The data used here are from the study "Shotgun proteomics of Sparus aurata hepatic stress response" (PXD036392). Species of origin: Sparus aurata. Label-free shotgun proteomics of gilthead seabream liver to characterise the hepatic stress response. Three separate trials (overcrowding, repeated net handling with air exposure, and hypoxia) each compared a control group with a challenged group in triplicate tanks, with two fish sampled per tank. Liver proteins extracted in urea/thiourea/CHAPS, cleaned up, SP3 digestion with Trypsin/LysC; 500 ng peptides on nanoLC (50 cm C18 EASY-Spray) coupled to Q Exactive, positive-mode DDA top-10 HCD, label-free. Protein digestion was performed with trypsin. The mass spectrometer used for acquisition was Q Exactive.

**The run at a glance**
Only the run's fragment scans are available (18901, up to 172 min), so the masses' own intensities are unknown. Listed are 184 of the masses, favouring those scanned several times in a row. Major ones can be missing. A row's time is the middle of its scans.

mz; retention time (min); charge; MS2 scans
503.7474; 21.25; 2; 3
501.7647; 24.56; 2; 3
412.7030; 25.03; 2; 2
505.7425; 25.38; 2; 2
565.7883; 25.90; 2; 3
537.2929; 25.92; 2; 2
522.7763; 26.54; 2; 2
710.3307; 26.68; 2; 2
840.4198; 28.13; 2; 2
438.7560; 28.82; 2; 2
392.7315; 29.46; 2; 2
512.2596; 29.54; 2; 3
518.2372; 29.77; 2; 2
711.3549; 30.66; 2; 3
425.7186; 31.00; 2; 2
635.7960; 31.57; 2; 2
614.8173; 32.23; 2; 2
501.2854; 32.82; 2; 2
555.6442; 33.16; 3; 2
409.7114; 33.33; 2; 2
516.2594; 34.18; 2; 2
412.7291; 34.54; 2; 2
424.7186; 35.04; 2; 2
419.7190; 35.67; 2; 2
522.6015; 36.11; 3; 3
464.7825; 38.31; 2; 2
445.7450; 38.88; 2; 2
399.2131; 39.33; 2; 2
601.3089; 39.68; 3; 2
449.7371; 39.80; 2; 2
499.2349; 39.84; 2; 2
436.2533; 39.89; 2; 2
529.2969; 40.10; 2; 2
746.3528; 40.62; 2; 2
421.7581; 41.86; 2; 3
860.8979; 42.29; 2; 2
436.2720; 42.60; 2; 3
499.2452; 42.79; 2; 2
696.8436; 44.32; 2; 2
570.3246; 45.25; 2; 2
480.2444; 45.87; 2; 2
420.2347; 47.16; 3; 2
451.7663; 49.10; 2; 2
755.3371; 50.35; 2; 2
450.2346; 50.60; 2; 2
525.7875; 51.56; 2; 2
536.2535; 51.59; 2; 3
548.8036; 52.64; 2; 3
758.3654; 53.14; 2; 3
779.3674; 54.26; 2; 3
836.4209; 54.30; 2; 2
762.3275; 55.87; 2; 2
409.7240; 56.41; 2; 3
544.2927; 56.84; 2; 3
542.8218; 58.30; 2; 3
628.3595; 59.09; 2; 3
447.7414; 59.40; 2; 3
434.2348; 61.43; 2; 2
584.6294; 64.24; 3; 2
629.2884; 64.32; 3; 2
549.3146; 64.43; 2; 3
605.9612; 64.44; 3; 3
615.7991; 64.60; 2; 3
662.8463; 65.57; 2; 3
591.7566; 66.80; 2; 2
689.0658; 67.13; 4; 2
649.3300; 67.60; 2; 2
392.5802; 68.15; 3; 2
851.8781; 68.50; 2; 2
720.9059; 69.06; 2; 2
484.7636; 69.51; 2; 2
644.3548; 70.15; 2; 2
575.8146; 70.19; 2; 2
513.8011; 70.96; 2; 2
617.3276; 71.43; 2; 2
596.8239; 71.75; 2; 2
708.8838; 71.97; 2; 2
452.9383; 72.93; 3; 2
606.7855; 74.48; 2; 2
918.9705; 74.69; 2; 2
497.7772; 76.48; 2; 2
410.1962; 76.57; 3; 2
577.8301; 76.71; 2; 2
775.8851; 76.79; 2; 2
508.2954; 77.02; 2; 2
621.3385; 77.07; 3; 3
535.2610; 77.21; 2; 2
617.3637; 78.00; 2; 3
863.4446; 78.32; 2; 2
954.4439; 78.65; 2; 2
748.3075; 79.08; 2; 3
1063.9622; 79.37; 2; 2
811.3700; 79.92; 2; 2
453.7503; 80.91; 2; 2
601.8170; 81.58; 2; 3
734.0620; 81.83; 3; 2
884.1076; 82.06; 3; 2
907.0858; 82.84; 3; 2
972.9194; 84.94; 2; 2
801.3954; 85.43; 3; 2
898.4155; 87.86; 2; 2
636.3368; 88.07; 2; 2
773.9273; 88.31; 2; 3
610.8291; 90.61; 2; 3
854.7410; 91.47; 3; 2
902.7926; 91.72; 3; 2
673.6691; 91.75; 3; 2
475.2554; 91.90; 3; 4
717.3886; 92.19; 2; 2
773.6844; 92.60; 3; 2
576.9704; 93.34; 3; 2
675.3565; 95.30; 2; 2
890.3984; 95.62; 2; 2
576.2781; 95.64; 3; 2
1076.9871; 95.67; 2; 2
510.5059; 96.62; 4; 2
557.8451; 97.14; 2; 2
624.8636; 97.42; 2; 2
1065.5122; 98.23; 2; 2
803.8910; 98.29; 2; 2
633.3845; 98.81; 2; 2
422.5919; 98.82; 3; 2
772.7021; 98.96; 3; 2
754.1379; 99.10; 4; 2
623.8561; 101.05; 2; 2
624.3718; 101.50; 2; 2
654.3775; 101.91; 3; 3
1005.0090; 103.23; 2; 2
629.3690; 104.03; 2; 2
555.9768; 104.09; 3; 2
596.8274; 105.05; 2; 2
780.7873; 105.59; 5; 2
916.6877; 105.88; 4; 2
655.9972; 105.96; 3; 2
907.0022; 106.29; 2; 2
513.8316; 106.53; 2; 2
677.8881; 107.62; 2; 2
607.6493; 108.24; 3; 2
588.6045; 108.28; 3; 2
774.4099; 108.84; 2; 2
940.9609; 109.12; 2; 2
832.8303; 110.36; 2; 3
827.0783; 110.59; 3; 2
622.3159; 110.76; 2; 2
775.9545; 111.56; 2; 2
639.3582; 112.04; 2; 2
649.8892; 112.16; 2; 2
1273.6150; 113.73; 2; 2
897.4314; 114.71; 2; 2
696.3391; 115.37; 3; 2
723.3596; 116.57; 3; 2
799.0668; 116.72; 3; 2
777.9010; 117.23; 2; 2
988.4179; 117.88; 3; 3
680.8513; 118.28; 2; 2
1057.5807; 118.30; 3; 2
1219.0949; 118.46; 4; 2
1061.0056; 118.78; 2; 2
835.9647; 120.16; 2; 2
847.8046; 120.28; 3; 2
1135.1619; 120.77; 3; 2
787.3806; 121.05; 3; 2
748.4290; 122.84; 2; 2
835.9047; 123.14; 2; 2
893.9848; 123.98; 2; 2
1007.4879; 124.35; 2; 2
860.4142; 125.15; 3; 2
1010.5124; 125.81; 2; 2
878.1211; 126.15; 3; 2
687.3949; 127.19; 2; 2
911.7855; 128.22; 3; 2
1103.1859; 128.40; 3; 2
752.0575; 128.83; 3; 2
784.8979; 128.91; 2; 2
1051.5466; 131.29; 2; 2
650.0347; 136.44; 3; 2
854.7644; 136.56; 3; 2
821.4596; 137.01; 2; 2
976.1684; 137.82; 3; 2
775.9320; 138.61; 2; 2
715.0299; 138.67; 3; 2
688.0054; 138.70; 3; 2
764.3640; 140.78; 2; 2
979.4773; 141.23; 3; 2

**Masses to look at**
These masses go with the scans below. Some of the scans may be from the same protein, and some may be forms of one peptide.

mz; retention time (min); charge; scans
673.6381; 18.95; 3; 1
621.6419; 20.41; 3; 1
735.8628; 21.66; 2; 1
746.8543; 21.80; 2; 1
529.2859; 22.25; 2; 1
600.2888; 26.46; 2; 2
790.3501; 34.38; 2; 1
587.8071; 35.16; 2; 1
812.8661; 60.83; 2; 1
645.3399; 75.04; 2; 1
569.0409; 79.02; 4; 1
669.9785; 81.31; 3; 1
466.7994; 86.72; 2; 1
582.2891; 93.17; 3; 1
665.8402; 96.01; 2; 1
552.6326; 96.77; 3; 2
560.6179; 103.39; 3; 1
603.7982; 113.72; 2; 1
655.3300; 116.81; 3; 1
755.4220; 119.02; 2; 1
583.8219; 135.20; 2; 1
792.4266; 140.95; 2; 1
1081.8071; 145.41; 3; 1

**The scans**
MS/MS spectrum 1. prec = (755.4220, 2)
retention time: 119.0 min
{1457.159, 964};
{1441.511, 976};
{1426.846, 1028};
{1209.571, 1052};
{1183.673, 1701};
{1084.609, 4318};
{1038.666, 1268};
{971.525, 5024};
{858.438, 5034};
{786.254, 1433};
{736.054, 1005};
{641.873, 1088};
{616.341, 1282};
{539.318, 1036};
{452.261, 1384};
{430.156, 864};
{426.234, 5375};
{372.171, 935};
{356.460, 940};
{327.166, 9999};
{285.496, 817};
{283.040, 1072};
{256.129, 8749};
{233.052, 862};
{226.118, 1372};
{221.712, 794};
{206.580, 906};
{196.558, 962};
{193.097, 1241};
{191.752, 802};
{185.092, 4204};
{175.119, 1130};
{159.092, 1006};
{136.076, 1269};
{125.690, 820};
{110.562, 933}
Proposed peptide: [Acetyl]-AAAAVIINQNVVER
Match probability: 0.99
Protein: Perilipin (PLIN2, A0A671YVB0)
What each peak is: y1 at 175.12 | b2 at 185.09 | b3 at 256.13 | b4 at 327.17 | b5 at 426.23 | b6 at 539.32 | y5 at 616.34 | y7 at 858.44 | y8 at 971.53 | y9 at 1084.61 | y10 at 1183.67

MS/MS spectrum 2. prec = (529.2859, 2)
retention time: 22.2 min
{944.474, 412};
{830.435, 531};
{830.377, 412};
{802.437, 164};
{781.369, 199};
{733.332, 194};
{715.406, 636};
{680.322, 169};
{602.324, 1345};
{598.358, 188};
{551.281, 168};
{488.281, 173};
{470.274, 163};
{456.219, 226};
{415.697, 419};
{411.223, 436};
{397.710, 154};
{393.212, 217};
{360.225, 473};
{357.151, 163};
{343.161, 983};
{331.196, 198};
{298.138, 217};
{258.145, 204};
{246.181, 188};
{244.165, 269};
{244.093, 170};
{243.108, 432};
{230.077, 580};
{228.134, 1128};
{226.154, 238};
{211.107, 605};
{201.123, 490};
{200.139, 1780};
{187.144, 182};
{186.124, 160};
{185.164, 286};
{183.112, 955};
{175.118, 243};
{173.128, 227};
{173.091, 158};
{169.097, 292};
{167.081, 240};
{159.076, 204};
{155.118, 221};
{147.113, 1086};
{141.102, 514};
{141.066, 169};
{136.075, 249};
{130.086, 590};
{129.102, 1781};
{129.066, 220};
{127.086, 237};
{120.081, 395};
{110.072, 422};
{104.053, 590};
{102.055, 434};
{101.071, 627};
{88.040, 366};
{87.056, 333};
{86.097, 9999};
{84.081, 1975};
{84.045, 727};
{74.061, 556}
Proposed peptide: INDINQNVK
Match probability: 0.99
Protein: Complement C3-like (LOC115582857, A0A671YR33)
What each peak is: imm(Q-17) at 84.05 | imm(K-17) at 84.08 | imm(L/I) at 86.10 | imm(N) at 87.06 | imm(D) at 88.04 | imm(Q) at 101.07 | y1-18 at 129.10 | y1-17 at 130.09 | y1 at 147.11 | a2 at 200.14 | b2-17 at 211.11 | b2 at 228.13 | int. ND at 230.08 | int. NQ at 243.11 | y2 at 246.18 | b3 at 343.16 | int. NQN at 357.15 | y3 at 360.23 | int. NQNV at 456.22 | y4-18 at 470.27 | y4 at 488.28 | y5 at 602.32 | y6 at 715.41 | y7 at 830.44 | y8 at 944.47

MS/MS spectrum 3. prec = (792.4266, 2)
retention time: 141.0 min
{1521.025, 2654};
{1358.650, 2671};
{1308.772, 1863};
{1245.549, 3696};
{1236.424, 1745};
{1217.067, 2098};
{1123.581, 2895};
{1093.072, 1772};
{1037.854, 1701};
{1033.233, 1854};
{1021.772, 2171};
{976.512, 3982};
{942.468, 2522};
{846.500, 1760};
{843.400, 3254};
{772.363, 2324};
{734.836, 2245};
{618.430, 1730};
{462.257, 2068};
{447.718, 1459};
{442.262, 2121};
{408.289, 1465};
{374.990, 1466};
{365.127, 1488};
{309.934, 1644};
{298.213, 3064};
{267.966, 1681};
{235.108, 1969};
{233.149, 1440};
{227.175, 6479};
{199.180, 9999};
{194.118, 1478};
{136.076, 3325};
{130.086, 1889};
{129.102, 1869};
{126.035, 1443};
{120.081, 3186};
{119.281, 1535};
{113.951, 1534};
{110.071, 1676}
Proposed peptide: LLAYFWNTLSVEK
Match probability: 0.90
Protein: Cytochrome P450 family 8 subfamily B member 1, tandem duplicate 3 (CYP8B1, A0A671Y8T3)
What each peak is: imm(F) at 120.08 | y1-18 at 129.10 | y1-17 at 130.09 | imm(Y) at 136.08 | a2 at 199.18 | b2 at 227.18 | b3 at 298.21 | y4 at 462.26 | y8 at 976.51 | y9 at 1123.58

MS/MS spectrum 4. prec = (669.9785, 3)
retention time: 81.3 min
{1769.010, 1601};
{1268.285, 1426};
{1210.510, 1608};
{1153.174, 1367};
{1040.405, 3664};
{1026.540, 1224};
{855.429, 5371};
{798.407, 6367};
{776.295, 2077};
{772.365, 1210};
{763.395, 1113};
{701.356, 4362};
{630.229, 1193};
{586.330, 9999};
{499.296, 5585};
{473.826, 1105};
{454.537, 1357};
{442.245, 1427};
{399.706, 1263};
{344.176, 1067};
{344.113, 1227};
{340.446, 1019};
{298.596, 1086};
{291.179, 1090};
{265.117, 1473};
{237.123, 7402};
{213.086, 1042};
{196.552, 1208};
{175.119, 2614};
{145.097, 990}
Proposed peptide: no reliable match

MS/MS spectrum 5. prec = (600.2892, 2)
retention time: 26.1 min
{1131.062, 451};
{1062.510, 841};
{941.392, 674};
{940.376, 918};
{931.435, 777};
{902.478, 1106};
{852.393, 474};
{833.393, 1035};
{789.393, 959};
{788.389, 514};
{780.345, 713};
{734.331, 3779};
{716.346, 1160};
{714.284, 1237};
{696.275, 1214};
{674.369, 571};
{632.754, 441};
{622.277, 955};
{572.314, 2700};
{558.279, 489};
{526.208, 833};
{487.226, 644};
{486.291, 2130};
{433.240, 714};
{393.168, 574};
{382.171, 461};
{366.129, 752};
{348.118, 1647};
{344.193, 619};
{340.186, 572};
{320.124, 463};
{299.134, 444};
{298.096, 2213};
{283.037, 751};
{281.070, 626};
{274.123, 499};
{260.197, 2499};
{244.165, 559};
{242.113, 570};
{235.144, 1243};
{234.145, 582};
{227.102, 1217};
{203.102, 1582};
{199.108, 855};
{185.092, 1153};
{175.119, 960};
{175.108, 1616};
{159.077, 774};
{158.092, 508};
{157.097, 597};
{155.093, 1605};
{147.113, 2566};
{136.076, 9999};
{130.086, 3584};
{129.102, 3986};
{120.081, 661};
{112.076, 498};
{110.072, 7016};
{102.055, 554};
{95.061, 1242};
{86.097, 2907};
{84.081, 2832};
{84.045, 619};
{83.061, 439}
Proposed peptide: HC[Carbamidomethyl]LDSTPELK
Match probability: 0.99
Protein: Glutathione S-transferase omega (GSTO1, A0A671WJM6)
What each peak is: imm(E-18) at 84.05 | imm(K-17) at 84.08 | imm(L/I) at 86.10 | imm(E) at 102.06 | imm(H) at 110.07 | y1-18 at 129.10 | y1-17 at 130.09 | y1 at 147.11 | y2 at 260.20 | b2 at 298.10 | int. PEL at 340.19 | b3-18 at 393.17 | y4 at 486.29 | b4 at 526.21 | y6 at 674.37 | b6-18 at 696.28 | b6 at 714.28 | y7 at 789.39 | y8 at 902.48 | b8 at 940.38 | y9 at 1062.51

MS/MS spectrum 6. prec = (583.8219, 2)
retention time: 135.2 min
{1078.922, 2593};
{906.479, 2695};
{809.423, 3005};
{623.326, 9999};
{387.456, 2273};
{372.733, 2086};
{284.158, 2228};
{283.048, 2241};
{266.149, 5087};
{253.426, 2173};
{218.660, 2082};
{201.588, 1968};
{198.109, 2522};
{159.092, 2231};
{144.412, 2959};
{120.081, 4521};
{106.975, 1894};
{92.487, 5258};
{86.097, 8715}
Proposed peptide: LFPSVPFFGR
Match probability: 0.90
Protein: Cytochrome P450 4V2 (CYP4V2, A0A671YJA4)
What each peak is: imm(L/I) at 86.10 | imm(F) at 120.08 | y5 at 623.33 | y7 at 809.42 | y8 at 906.48

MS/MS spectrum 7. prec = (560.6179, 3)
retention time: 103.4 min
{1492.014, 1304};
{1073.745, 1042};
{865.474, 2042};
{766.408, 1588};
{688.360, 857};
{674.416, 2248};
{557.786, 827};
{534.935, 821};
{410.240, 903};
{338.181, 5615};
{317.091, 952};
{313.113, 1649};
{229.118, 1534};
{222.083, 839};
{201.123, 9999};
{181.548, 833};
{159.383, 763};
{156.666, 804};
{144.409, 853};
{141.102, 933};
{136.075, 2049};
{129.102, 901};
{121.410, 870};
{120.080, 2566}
Proposed peptide: DLSAAGYHVLSIDYR
Match probability: 0.90
Protein: AB hydrolase-1 domain-containing protein (A0A671WL38)
What each peak is: imm(Y) at 136.08 | a2 at 201.12 | b2 at 229.12 | y2 at 338.18 | y6 at 766.41 | y7 at 865.47

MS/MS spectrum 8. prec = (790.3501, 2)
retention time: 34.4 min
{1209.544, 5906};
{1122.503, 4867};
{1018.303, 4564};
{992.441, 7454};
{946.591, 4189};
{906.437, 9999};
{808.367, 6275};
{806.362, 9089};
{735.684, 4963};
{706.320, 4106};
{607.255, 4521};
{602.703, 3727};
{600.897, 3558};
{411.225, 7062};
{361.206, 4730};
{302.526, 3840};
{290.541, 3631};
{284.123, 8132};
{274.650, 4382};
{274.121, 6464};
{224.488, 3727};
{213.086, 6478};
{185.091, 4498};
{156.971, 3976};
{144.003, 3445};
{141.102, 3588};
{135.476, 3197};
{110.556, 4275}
Proposed peptide: DPASSSEVTVETDDK
Match probability: 0.99
Protein: Serrate, RNA effector molecule (SRRT, A0A671VFC3)
What each peak is: a2 at 185.09 | b2 at 213.09 | b3 at 284.12 | y5 at 607.26 | y6 at 706.32 | y8 at 906.44 | y10 at 1122.50 | y11 at 1209.54

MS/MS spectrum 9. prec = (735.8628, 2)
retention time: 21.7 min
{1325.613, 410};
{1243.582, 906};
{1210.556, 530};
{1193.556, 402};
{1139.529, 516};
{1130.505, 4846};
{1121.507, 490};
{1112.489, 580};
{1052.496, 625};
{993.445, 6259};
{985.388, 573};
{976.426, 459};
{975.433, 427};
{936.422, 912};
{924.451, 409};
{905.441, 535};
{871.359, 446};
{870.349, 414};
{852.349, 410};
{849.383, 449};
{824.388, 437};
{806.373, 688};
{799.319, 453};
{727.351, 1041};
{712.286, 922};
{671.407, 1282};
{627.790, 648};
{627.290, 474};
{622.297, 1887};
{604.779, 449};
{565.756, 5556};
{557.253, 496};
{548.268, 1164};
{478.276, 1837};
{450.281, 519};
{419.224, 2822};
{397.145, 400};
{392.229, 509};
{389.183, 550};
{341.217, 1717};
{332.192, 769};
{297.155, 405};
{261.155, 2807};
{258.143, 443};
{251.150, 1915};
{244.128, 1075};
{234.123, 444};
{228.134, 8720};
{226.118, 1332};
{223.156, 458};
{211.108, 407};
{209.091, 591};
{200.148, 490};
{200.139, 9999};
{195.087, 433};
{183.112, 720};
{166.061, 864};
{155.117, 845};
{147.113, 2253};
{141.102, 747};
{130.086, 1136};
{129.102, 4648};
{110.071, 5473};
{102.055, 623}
Proposed peptide: NIIHGSDSVESANK
Match probability: 0.99
Protein: Nucleoside diphosphate kinase (LOC115571334, A0A671VSM6)
What each peak is: imm(E) at 102.06 | imm(H) at 110.07 | y1-18 at 129.10 | y1-17 at 130.09 | y1 at 147.11 | int. HG at 195.09 | a2 at 200.14 | b2-17 at 211.11 | int. IH-28 at 223.16 | b2 at 228.13 | y2-17 at 244.13 | int. IH at 251.15 | y2 at 261.16 | y3 at 332.19 | b3 at 341.22 | int. HGSD at 397.15 | y4 at 419.22 | a4 at 450.28 | b4 at 478.28 | y5 at 548.27 | y11^2 at 565.76 | y12^2 at 622.30 | parent-17^2 at 727.35 | b8-18 at 806.37 | b8 at 824.39 | b9-18 at 905.44 | y9 at 936.42 | y10-18 at 975.43 | y10-17 at 976.43 | y10 at 993.45 | b10 at 1052.50 | y11-18 at 1112.49 | y11 at 1130.51 | b11 at 1139.53 | b12 at 1210.56 | y12 at 1243.58

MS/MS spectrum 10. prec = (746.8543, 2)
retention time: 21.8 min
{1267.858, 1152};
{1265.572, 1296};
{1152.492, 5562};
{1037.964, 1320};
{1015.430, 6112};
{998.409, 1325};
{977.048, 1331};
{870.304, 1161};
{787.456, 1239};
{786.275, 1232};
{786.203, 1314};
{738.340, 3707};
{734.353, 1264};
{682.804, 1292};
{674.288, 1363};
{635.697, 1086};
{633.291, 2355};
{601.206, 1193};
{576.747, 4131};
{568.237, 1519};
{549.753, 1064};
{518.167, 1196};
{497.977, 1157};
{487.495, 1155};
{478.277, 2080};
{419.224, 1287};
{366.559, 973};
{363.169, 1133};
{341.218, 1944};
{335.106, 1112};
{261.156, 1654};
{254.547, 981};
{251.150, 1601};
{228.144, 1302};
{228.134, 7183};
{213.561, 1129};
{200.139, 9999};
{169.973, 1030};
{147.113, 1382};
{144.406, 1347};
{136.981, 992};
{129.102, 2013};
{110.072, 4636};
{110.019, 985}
Proposed peptide: NIIHGSDSVESANK, carrying a sodium ion in place of a proton (+21.982 Da) at an undetermined site
Match probability: 0.40
Protein: Nucleoside diphosphate kinase (LOC115571334, A0A671VSM6), if the peptide is right
What each peak is: imm(H) at 110.07 | y1-18 at 129.10 | y1 at 147.11 | a2 at 200.14 | b2 at 228.13 | int. IH at 251.15 | y2 at 261.16 | b3 at 341.22 | y4 at 419.22 | b4 at 478.28 | y11-17^2 at 568.24 | y11^2 at 576.75 | y12^2 at 633.29 | parent-17^2 at 738.34 | y10-17 at 998.41 | y10 at 1015.43 | y11 at 1152.49 | y12 at 1265.57

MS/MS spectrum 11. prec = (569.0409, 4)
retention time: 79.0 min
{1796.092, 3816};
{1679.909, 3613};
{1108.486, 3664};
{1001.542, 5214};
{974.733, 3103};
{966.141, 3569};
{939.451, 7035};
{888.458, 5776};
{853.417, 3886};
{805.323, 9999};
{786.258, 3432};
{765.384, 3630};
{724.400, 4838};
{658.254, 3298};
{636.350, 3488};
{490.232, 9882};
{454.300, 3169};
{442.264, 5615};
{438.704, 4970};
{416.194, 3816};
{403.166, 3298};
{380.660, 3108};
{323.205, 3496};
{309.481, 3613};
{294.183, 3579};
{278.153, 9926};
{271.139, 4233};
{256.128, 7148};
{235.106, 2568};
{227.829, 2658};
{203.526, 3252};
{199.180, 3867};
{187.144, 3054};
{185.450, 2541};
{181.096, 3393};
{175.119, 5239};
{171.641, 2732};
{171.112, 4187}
Proposed peptide: GYEHGNFVGPTIIGNVKPDMK
Match probability: 0.90
Protein: Methylmalonate-semialdehyde/malonate-semialdehyde dehydrogenase [acylating], mitochondrial (ALDH6A1, A0A671UE45)
What each peak is: int. GPT at 256.13 | int. GNV at 271.14 | y2 at 278.15 | b7^2 at 403.17 | y4 at 490.23 | b6 at 658.25 | b7 at 805.32 | y8 at 888.46 | y9 at 1001.54

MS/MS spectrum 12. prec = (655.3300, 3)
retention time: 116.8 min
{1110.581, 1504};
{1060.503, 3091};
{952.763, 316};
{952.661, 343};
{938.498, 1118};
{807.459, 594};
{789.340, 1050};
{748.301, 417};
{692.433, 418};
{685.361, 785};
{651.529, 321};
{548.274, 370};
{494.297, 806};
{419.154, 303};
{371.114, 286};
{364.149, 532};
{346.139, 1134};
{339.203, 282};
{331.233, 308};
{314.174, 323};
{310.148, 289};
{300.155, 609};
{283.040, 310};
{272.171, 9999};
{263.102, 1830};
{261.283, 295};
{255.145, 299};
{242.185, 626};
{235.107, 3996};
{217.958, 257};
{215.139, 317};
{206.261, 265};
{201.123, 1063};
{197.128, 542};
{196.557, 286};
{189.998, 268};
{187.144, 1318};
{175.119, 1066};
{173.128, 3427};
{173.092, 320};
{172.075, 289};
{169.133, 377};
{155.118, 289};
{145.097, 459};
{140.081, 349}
Proposed peptide: DFTIADLKPYDGLQDPR
Match probability: 0.90
Protein: Membrane-associated progesterone receptor component 1 (PGRMC1, A0A671UIM2)
What each peak is: y1 at 175.12 | int. TI-28 at 187.14 | int. TI-18 at 197.13 | int. TI at 215.14 | a2 at 235.11 | int. LK at 242.19 | y2-17 at 255.15 | b2 at 263.10 | y2 at 272.17 | int. IAD at 300.16 | b3-18 at 346.14 | b3 at 364.15 | b5 at 548.27 | y6 at 685.36 | y9 at 1060.50
Apparently also in the isolation window: TVTAMDVVYALK, charge 2, m/z 655.85; its peaks: b2 at 201.12 | y3 at 331.23 | y4 at 494.30 | y6 at 692.43 | y7 at 807.46 | y8 at 938.50 | y10 at 1110.58

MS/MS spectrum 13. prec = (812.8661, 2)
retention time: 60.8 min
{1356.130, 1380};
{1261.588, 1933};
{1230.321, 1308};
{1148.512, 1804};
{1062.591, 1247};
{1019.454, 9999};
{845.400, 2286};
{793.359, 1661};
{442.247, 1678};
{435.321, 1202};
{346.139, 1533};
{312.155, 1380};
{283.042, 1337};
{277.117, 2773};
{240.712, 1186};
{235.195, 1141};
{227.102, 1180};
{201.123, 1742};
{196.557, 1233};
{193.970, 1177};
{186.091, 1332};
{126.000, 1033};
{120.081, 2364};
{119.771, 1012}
Proposed peptide: FESLEPEMNSQASR
Match probability: 0.90
Protein: Spectrin beta chain (SPTBN1, A0A671WI59)
What each peak is: imm(F) at 120.08 | int. SL at 201.12 | int. EP at 227.10 | b2 at 277.12 | b3-18 at 346.14 | y7 at 793.36 | y9 at 1019.45 | y11 at 1261.59

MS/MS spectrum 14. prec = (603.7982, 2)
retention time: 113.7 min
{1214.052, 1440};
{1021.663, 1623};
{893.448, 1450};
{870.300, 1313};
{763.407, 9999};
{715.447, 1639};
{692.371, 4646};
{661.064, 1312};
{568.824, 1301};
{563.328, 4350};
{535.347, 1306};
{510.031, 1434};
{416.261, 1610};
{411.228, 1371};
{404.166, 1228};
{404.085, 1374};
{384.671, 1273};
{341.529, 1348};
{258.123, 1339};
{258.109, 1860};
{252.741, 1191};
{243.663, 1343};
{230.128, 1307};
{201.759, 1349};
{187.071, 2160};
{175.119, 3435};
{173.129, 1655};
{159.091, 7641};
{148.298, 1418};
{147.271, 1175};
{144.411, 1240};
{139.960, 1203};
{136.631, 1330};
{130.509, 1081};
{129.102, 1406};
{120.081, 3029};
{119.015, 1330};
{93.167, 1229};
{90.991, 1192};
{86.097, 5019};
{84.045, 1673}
Proposed peptide: ADAWAEFLQR
Match probability: 0.99
Protein: long-chain-fatty-acid--CoA ligase (LOC115579707, A0A671XXF9)
What each peak is: imm(E-18) at 84.05 | imm(L/I) at 86.10 | imm(F) at 120.08 | imm(W) at 159.09 | y1 at 175.12 | b2 at 187.07 | int. AW-28 at 230.13 | b3 at 258.11 | int. AW at 258.12 | y3 at 416.26 | y4 at 563.33 | y5 at 692.37 | y6 at 763.41

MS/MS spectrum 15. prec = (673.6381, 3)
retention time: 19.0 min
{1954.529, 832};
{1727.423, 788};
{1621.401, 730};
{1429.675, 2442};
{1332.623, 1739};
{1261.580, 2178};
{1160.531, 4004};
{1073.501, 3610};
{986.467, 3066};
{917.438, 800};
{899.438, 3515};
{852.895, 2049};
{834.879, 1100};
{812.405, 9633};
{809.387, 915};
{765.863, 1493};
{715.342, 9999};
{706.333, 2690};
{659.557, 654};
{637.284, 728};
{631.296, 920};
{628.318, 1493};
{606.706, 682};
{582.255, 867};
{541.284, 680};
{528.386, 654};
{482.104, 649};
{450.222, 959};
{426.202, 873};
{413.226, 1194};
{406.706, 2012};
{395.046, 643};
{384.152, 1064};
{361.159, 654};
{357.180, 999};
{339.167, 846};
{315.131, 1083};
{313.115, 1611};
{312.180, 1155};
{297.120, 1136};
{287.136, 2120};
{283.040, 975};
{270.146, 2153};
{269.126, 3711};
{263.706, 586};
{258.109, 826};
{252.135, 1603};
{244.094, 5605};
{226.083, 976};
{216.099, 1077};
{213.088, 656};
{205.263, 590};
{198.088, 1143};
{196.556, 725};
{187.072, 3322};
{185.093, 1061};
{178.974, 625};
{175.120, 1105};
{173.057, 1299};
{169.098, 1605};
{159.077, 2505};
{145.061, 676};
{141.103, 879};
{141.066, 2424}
Proposed peptide: AN[Deamidated]GASSTPATSSSSPSSQTHR
Match probability: 0.98
Protein: Perilipin (PLIN2, A0A671YVB0)
What each peak is: int. PA-28 at 141.10 | int. N[Deamidated]G-28 at 145.06 | a2 at 159.08 | int. PA at 169.10 | int. N[Deamidated]G at 173.06 | y1 at 175.12 | int. SP at 185.09 | b2 at 187.07 | a3 at 216.10 | b3-18 at 226.08 | b3 at 244.09 | int. TPA-18 at 252.14 | int. TPA at 270.15 | a4 at 287.14 | b4-18 at 297.12 | y2 at 312.18 | b4 at 315.13 | int. STPA at 357.18 | b5-18 at 384.15 | y7^2 at 406.71 | y3 at 413.23 | y8^2 at 450.22 | y4 at 541.28 | y5 at 628.32 | y12^2 at 631.30 | y14-18^2 at 706.33 | y15^2 at 765.86 | y16^2 at 809.39 | y7 at 812.41 | y17^2 at 852.90 | y8 at 899.44 | y9 at 986.47 | y10 at 1073.50 | y11 at 1160.53 | y12 at 1261.58 | y13 at 1332.62 | y14 at 1429.68

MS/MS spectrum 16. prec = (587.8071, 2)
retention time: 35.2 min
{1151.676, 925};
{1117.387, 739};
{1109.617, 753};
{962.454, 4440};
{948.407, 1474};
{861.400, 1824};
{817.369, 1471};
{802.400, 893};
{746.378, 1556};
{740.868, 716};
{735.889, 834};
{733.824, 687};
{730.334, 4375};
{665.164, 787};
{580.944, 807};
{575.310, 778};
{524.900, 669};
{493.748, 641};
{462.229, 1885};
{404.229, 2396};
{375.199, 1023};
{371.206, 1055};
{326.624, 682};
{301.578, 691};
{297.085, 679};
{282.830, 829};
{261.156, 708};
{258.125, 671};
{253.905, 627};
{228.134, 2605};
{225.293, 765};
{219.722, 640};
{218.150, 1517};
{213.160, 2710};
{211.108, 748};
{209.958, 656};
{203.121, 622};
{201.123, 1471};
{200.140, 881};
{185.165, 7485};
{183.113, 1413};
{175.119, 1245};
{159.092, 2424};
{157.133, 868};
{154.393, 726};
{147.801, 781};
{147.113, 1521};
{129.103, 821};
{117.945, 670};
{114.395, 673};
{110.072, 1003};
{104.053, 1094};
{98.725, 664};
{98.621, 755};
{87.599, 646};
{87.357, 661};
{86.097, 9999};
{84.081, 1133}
Proposed peptide: LVTDGNISAER
Match probability: 0.99
Protein: Spectrin beta chain (SPTBN1, A0A671WI59)
What each peak is: imm(L/I) at 86.10 | y1 at 175.12 | a2 at 185.17 | b2 at 213.16 | y3 at 375.20 | y4 at 462.23 | y5 at 575.31 | y7 at 746.38 | y8 at 861.40 | y9 at 962.45

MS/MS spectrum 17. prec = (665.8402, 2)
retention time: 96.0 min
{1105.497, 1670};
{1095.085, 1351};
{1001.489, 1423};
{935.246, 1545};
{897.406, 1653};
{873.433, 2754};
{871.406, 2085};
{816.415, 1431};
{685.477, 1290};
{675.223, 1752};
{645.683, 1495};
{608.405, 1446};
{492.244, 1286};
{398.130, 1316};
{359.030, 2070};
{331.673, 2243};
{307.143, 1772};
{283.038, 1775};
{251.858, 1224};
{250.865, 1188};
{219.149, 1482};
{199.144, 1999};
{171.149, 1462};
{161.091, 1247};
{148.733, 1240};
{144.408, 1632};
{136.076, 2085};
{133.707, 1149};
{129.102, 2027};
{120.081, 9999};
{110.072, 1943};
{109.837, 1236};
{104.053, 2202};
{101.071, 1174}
Proposed peptide: VVMQGPGPWGFR
Match probability: 0.90
Protein: PDZ and LIM domain 1 (elfin) (PDLIM1, A0A671XU00)
What each peak is: imm(Q) at 101.07 | imm(M) at 104.05 | imm(F) at 120.08 | a2 at 171.15 | b2 at 199.14 | y7 at 816.42 | y8 at 873.43 | y9 at 1001.49

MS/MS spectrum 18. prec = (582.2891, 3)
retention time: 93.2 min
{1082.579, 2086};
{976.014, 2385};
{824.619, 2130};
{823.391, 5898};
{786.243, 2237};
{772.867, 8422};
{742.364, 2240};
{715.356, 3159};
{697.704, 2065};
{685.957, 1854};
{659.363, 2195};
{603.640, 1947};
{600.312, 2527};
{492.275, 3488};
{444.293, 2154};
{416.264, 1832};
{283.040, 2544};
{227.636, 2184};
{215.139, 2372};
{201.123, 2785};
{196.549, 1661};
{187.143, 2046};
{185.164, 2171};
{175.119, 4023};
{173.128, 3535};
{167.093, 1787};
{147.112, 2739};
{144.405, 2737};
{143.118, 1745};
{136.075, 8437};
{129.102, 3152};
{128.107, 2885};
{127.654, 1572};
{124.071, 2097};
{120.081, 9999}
Proposed peptide: VTDTETDRLSAFFSR
Match probability: 0.99
Protein: Glucose-6-phosphate 1-dehydrogenase (G6PD, A0A671W2T6)
What each peak is: imm(F) at 120.08 | a2 at 173.13 | y1 at 175.12 | b2 at 201.12 | y8^2 at 492.28 | y10^2 at 600.31 | y12^2 at 715.36 | b13^2 at 742.36 | y13^2 at 772.87 | y14^2 at 823.39

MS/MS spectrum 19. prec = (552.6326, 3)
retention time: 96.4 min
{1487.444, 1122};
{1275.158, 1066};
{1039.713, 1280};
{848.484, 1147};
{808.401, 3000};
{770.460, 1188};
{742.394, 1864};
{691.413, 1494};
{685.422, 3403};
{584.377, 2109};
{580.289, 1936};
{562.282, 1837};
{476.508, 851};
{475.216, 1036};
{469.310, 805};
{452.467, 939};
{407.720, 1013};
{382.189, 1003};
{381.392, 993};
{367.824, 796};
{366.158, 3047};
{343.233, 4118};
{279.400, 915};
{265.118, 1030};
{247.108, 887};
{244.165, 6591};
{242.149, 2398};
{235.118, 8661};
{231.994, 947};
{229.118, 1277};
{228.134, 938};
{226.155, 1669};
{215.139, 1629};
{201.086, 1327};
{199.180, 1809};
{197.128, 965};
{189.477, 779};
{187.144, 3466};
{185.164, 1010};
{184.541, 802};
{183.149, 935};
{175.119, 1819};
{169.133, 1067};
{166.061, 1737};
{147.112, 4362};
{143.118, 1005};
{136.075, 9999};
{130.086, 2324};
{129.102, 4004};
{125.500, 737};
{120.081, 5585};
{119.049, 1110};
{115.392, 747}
Proposed peptide: none found

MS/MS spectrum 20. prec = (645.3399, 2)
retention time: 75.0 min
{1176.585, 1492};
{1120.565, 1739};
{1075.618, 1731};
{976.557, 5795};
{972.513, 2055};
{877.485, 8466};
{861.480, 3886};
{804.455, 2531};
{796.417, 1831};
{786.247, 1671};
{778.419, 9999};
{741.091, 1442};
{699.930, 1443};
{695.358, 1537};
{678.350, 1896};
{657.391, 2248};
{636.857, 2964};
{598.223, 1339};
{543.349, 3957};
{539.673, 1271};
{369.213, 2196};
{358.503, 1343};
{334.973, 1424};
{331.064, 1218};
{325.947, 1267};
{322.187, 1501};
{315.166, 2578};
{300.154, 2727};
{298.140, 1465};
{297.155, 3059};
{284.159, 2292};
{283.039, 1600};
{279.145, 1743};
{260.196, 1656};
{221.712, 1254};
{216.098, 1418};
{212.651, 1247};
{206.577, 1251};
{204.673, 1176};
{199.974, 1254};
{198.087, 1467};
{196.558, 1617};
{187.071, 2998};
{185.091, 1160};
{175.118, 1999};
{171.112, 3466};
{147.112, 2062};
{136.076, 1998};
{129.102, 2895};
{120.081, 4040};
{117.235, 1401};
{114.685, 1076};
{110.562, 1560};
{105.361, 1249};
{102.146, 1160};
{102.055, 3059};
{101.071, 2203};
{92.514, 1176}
Proposed peptide: LGEEGFNPSVIK
Match probability: 0.99
Protein: long-chain-fatty-acid--CoA ligase (LOC115579707, A0A671XXF9)
What each peak is: imm(E) at 102.06 | imm(F) at 120.08 | y1-18 at 129.10 | y1 at 147.11 | b2 at 171.11 | y2 at 260.20 | int. PSV at 284.16 | b3 at 300.15 | y5 at 543.35 | y6 at 657.39 | y7 at 804.46 | y8 at 861.48 | y9-18 at 972.51 | y11 at 1176.59
Apparently also in the isolation window: QSVVVSQQLFR, charge 2, m/z 645.86; its peaks: y1 at 175.12 | b2 at 216.10 | b3 at 315.17 | y2 at 322.19 | y6 at 778.42 | y7 at 877.49 | y8 at 976.56 | y9 at 1075.62

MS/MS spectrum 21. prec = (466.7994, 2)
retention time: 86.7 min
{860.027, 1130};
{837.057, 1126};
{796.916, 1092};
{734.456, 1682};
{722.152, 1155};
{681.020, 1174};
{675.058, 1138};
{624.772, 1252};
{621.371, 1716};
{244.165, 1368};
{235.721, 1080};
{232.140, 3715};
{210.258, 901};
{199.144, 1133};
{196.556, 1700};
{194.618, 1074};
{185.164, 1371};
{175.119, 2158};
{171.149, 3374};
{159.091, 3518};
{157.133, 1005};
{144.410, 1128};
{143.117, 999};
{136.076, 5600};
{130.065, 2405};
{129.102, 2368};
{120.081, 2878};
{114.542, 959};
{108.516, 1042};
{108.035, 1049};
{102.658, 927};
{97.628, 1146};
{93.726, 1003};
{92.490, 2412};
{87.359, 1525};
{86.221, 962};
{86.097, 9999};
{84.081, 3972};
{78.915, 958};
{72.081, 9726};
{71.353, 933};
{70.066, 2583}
Proposed peptide: VVLAYVLR
Match probability: 0.40
Protein: Cytochrome P450 4V2 (CYP4V2, A0A671YJA4), if the peptide is right
What each peak is: imm(V) at 72.08 | imm(L/I) at 86.10 | imm(Y) at 136.08 | a2 at 171.15 | y1 at 175.12 | b2 at 199.14 | y5 at 621.37 | y6 at 734.46

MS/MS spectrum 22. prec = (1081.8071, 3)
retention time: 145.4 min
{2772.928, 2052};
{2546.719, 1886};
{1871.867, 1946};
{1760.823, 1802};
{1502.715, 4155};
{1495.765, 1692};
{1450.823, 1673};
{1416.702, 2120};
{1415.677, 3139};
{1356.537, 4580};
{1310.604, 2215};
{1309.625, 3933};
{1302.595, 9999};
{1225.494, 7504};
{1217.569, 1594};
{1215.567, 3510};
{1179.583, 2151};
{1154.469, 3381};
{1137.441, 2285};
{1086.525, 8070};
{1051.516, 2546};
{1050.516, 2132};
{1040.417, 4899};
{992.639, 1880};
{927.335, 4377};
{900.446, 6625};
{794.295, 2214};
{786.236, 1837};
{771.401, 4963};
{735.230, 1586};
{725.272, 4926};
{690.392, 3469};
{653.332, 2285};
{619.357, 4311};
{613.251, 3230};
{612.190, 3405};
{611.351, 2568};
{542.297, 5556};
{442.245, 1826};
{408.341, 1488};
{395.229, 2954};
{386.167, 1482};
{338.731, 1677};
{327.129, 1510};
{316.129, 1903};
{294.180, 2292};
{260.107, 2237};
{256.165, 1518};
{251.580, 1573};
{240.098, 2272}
Proposed peptide: DEHDDLSDLNAMQQESLSEWETQFTFK
Match probability: 0.99
Protein: Membrane-associated progesterone receptor component 1 (PGRMC1, A0A671UIM2)
What each peak is: int. MQ at 260.11 | y2 at 294.18 | int. EW at 316.13 | int. QQE at 386.17 | y3 at 395.23 | y4 at 542.30 | b5 at 612.19 | b11^2 at 613.25 | y5-17 at 653.33 | b6 at 725.27 | y6 at 771.40 | b7-18 at 794.30 | y7 at 900.45 | b8 at 927.34 | b9 at 1040.42 | y8 at 1086.53 | b10-17 at 1137.44 | b10 at 1154.47 | y9 at 1215.57 | b11 at 1225.49 | y10 at 1302.60 | b12 at 1356.54 | y11 at 1415.68 | y12 at 1502.72

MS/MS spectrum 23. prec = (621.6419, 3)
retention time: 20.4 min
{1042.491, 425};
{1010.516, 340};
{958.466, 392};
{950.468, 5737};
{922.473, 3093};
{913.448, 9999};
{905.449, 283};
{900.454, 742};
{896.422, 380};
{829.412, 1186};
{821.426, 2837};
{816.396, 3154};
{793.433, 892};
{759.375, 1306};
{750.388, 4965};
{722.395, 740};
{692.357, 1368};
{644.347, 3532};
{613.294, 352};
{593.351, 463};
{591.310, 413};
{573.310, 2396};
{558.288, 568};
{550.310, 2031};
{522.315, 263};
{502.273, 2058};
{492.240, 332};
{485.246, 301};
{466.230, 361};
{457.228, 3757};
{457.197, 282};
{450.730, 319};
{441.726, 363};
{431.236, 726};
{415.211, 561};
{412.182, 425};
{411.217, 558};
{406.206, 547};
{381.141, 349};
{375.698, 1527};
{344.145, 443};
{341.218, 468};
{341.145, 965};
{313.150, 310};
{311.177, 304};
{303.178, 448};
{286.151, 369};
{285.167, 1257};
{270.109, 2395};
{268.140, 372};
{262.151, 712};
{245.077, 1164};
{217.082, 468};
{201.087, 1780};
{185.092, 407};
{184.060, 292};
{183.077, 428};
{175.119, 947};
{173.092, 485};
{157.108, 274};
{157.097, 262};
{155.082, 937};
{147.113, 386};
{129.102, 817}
Proposed peptide: RQPPAAEAEPGDAAAQQR
Match probability: 0.99
Protein: Spectrin beta chain (SPTBN1, A0A671WI59)
What each peak is: int. PG at 155.08 | y1-18 at 157.11 | int. AE-28 at 173.09 | y1 at 175.12 | int. AE-18 at 183.08 | int. AE at 201.09 | b2-17 at 268.14 | int. PGD at 270.11 | b2 at 285.17 | y2-17 at 286.15 | y2 at 303.18 | b6^2 at 311.18 | int. PGDA at 341.15 | b7^2 at 375.70 | b8^2 at 411.22 | int. PGDAA at 412.18 | y3 at 431.24 | y9^2 at 457.23 | int. PPAAE at 466.23 | y4-17 at 485.25 | y4 at 502.27 | a5 at 522.32 | b5 at 550.31 | y5 at 573.31 | y6 at 644.35 | a7 at 722.40 | b7 at 750.39 | y7 at 759.38 | a8 at 793.43 | y8 at 816.40 | b8 at 821.43 | y9-17 at 896.42 | y9 at 913.45 | a9 at 922.47 | b9 at 950.47 | y10 at 1042.49

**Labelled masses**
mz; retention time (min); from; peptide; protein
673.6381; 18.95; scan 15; AN[Deamidated]GASSTPATSSSSPSSQTHR; PLIN2
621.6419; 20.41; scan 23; RQPPAAEAEPGDAAAQQR; SPTBN1
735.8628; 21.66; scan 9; NIIHGSDSVESANK; Nucleoside diphosphate kinase (A0A671VSM6)
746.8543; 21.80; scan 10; NIIHGSDSVESANK with a sodium ion in place of a proton (+21.982 Da); the site is not settled (only a guess); Nucleoside diphosphate kinase (A0A671VSM6), if the peptide is right
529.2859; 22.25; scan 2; INDINQNVK; Complement C3-like (A0A671YR33)
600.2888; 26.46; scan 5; HC[Carbamidomethyl]LDSTPELK; GSTO1
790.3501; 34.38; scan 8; DPASSSEVTVETDDK; SRRT
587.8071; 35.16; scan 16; LVTDGNISAER; SPTBN1
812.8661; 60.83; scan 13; FESLEPEMNSQASR; SPTBN1
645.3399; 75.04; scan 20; LGEEGFNPSVIK; long-chain-fatty-acid--CoA ligase (A0A671XXF9)
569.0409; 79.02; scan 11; GYEHGNFVGPTIIGNVKPDMK; ALDH6A1
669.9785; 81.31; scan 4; unknown; -
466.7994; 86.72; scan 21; VVLAYVLR (only a guess); CYP4V2, if the peptide is right
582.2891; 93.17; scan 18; VTDTETDRLSAFFSR; G6PD
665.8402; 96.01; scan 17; VVMQGPGPWGFR; PDLIM1
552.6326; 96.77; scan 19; unknown; -
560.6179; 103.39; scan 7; DLSAAGYHVLSIDYR; AB hydrolase-1 domain-containing protein (A0A671WL38)
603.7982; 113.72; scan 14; ADAWAEFLQR; long-chain-fatty-acid--CoA ligase (A0A671XXF9)
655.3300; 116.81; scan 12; DFTIADLKPYDGLQDPR; PGRMC1
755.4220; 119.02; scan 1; [Acetyl]-AAAAVIINQNVVER; PLIN2
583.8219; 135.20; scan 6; LFPSVPFFGR; CYP4V2
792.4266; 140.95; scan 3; LLAYFWNTLSVEK; CYP8B1
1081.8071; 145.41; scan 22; DEHDDLSDLNAMQQESLSEWETQFTFK; PGRMC1

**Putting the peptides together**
- Scans 1 and 15: 2 peptides of Perilipin (PLIN2, A0A671YVB0). These scans cover residues 2-15 and 411-431 of its 447 residues.
- Scans 12 and 22: 2 peptides of Membrane-associated progesterone receptor component 1 (PGRMC1, A0A671UIM2). These scans cover residues 61-77 and 126-152 of its 181 residues.
- Scans 13, 16 and 23: 3 peptides of Spectrin beta chain (SPTBN1, A0A671WI59). These scans cover residues 919-932, 1263-1273 and 2130-2147 of its 2374 residues.
- Scans 14 and 20: 2 peptides of long-chain-fatty-acid--CoA ligase (LOC115579707, A0A671XXF9). These scans cover residues 345-354 and 580-591 of its 621 residues.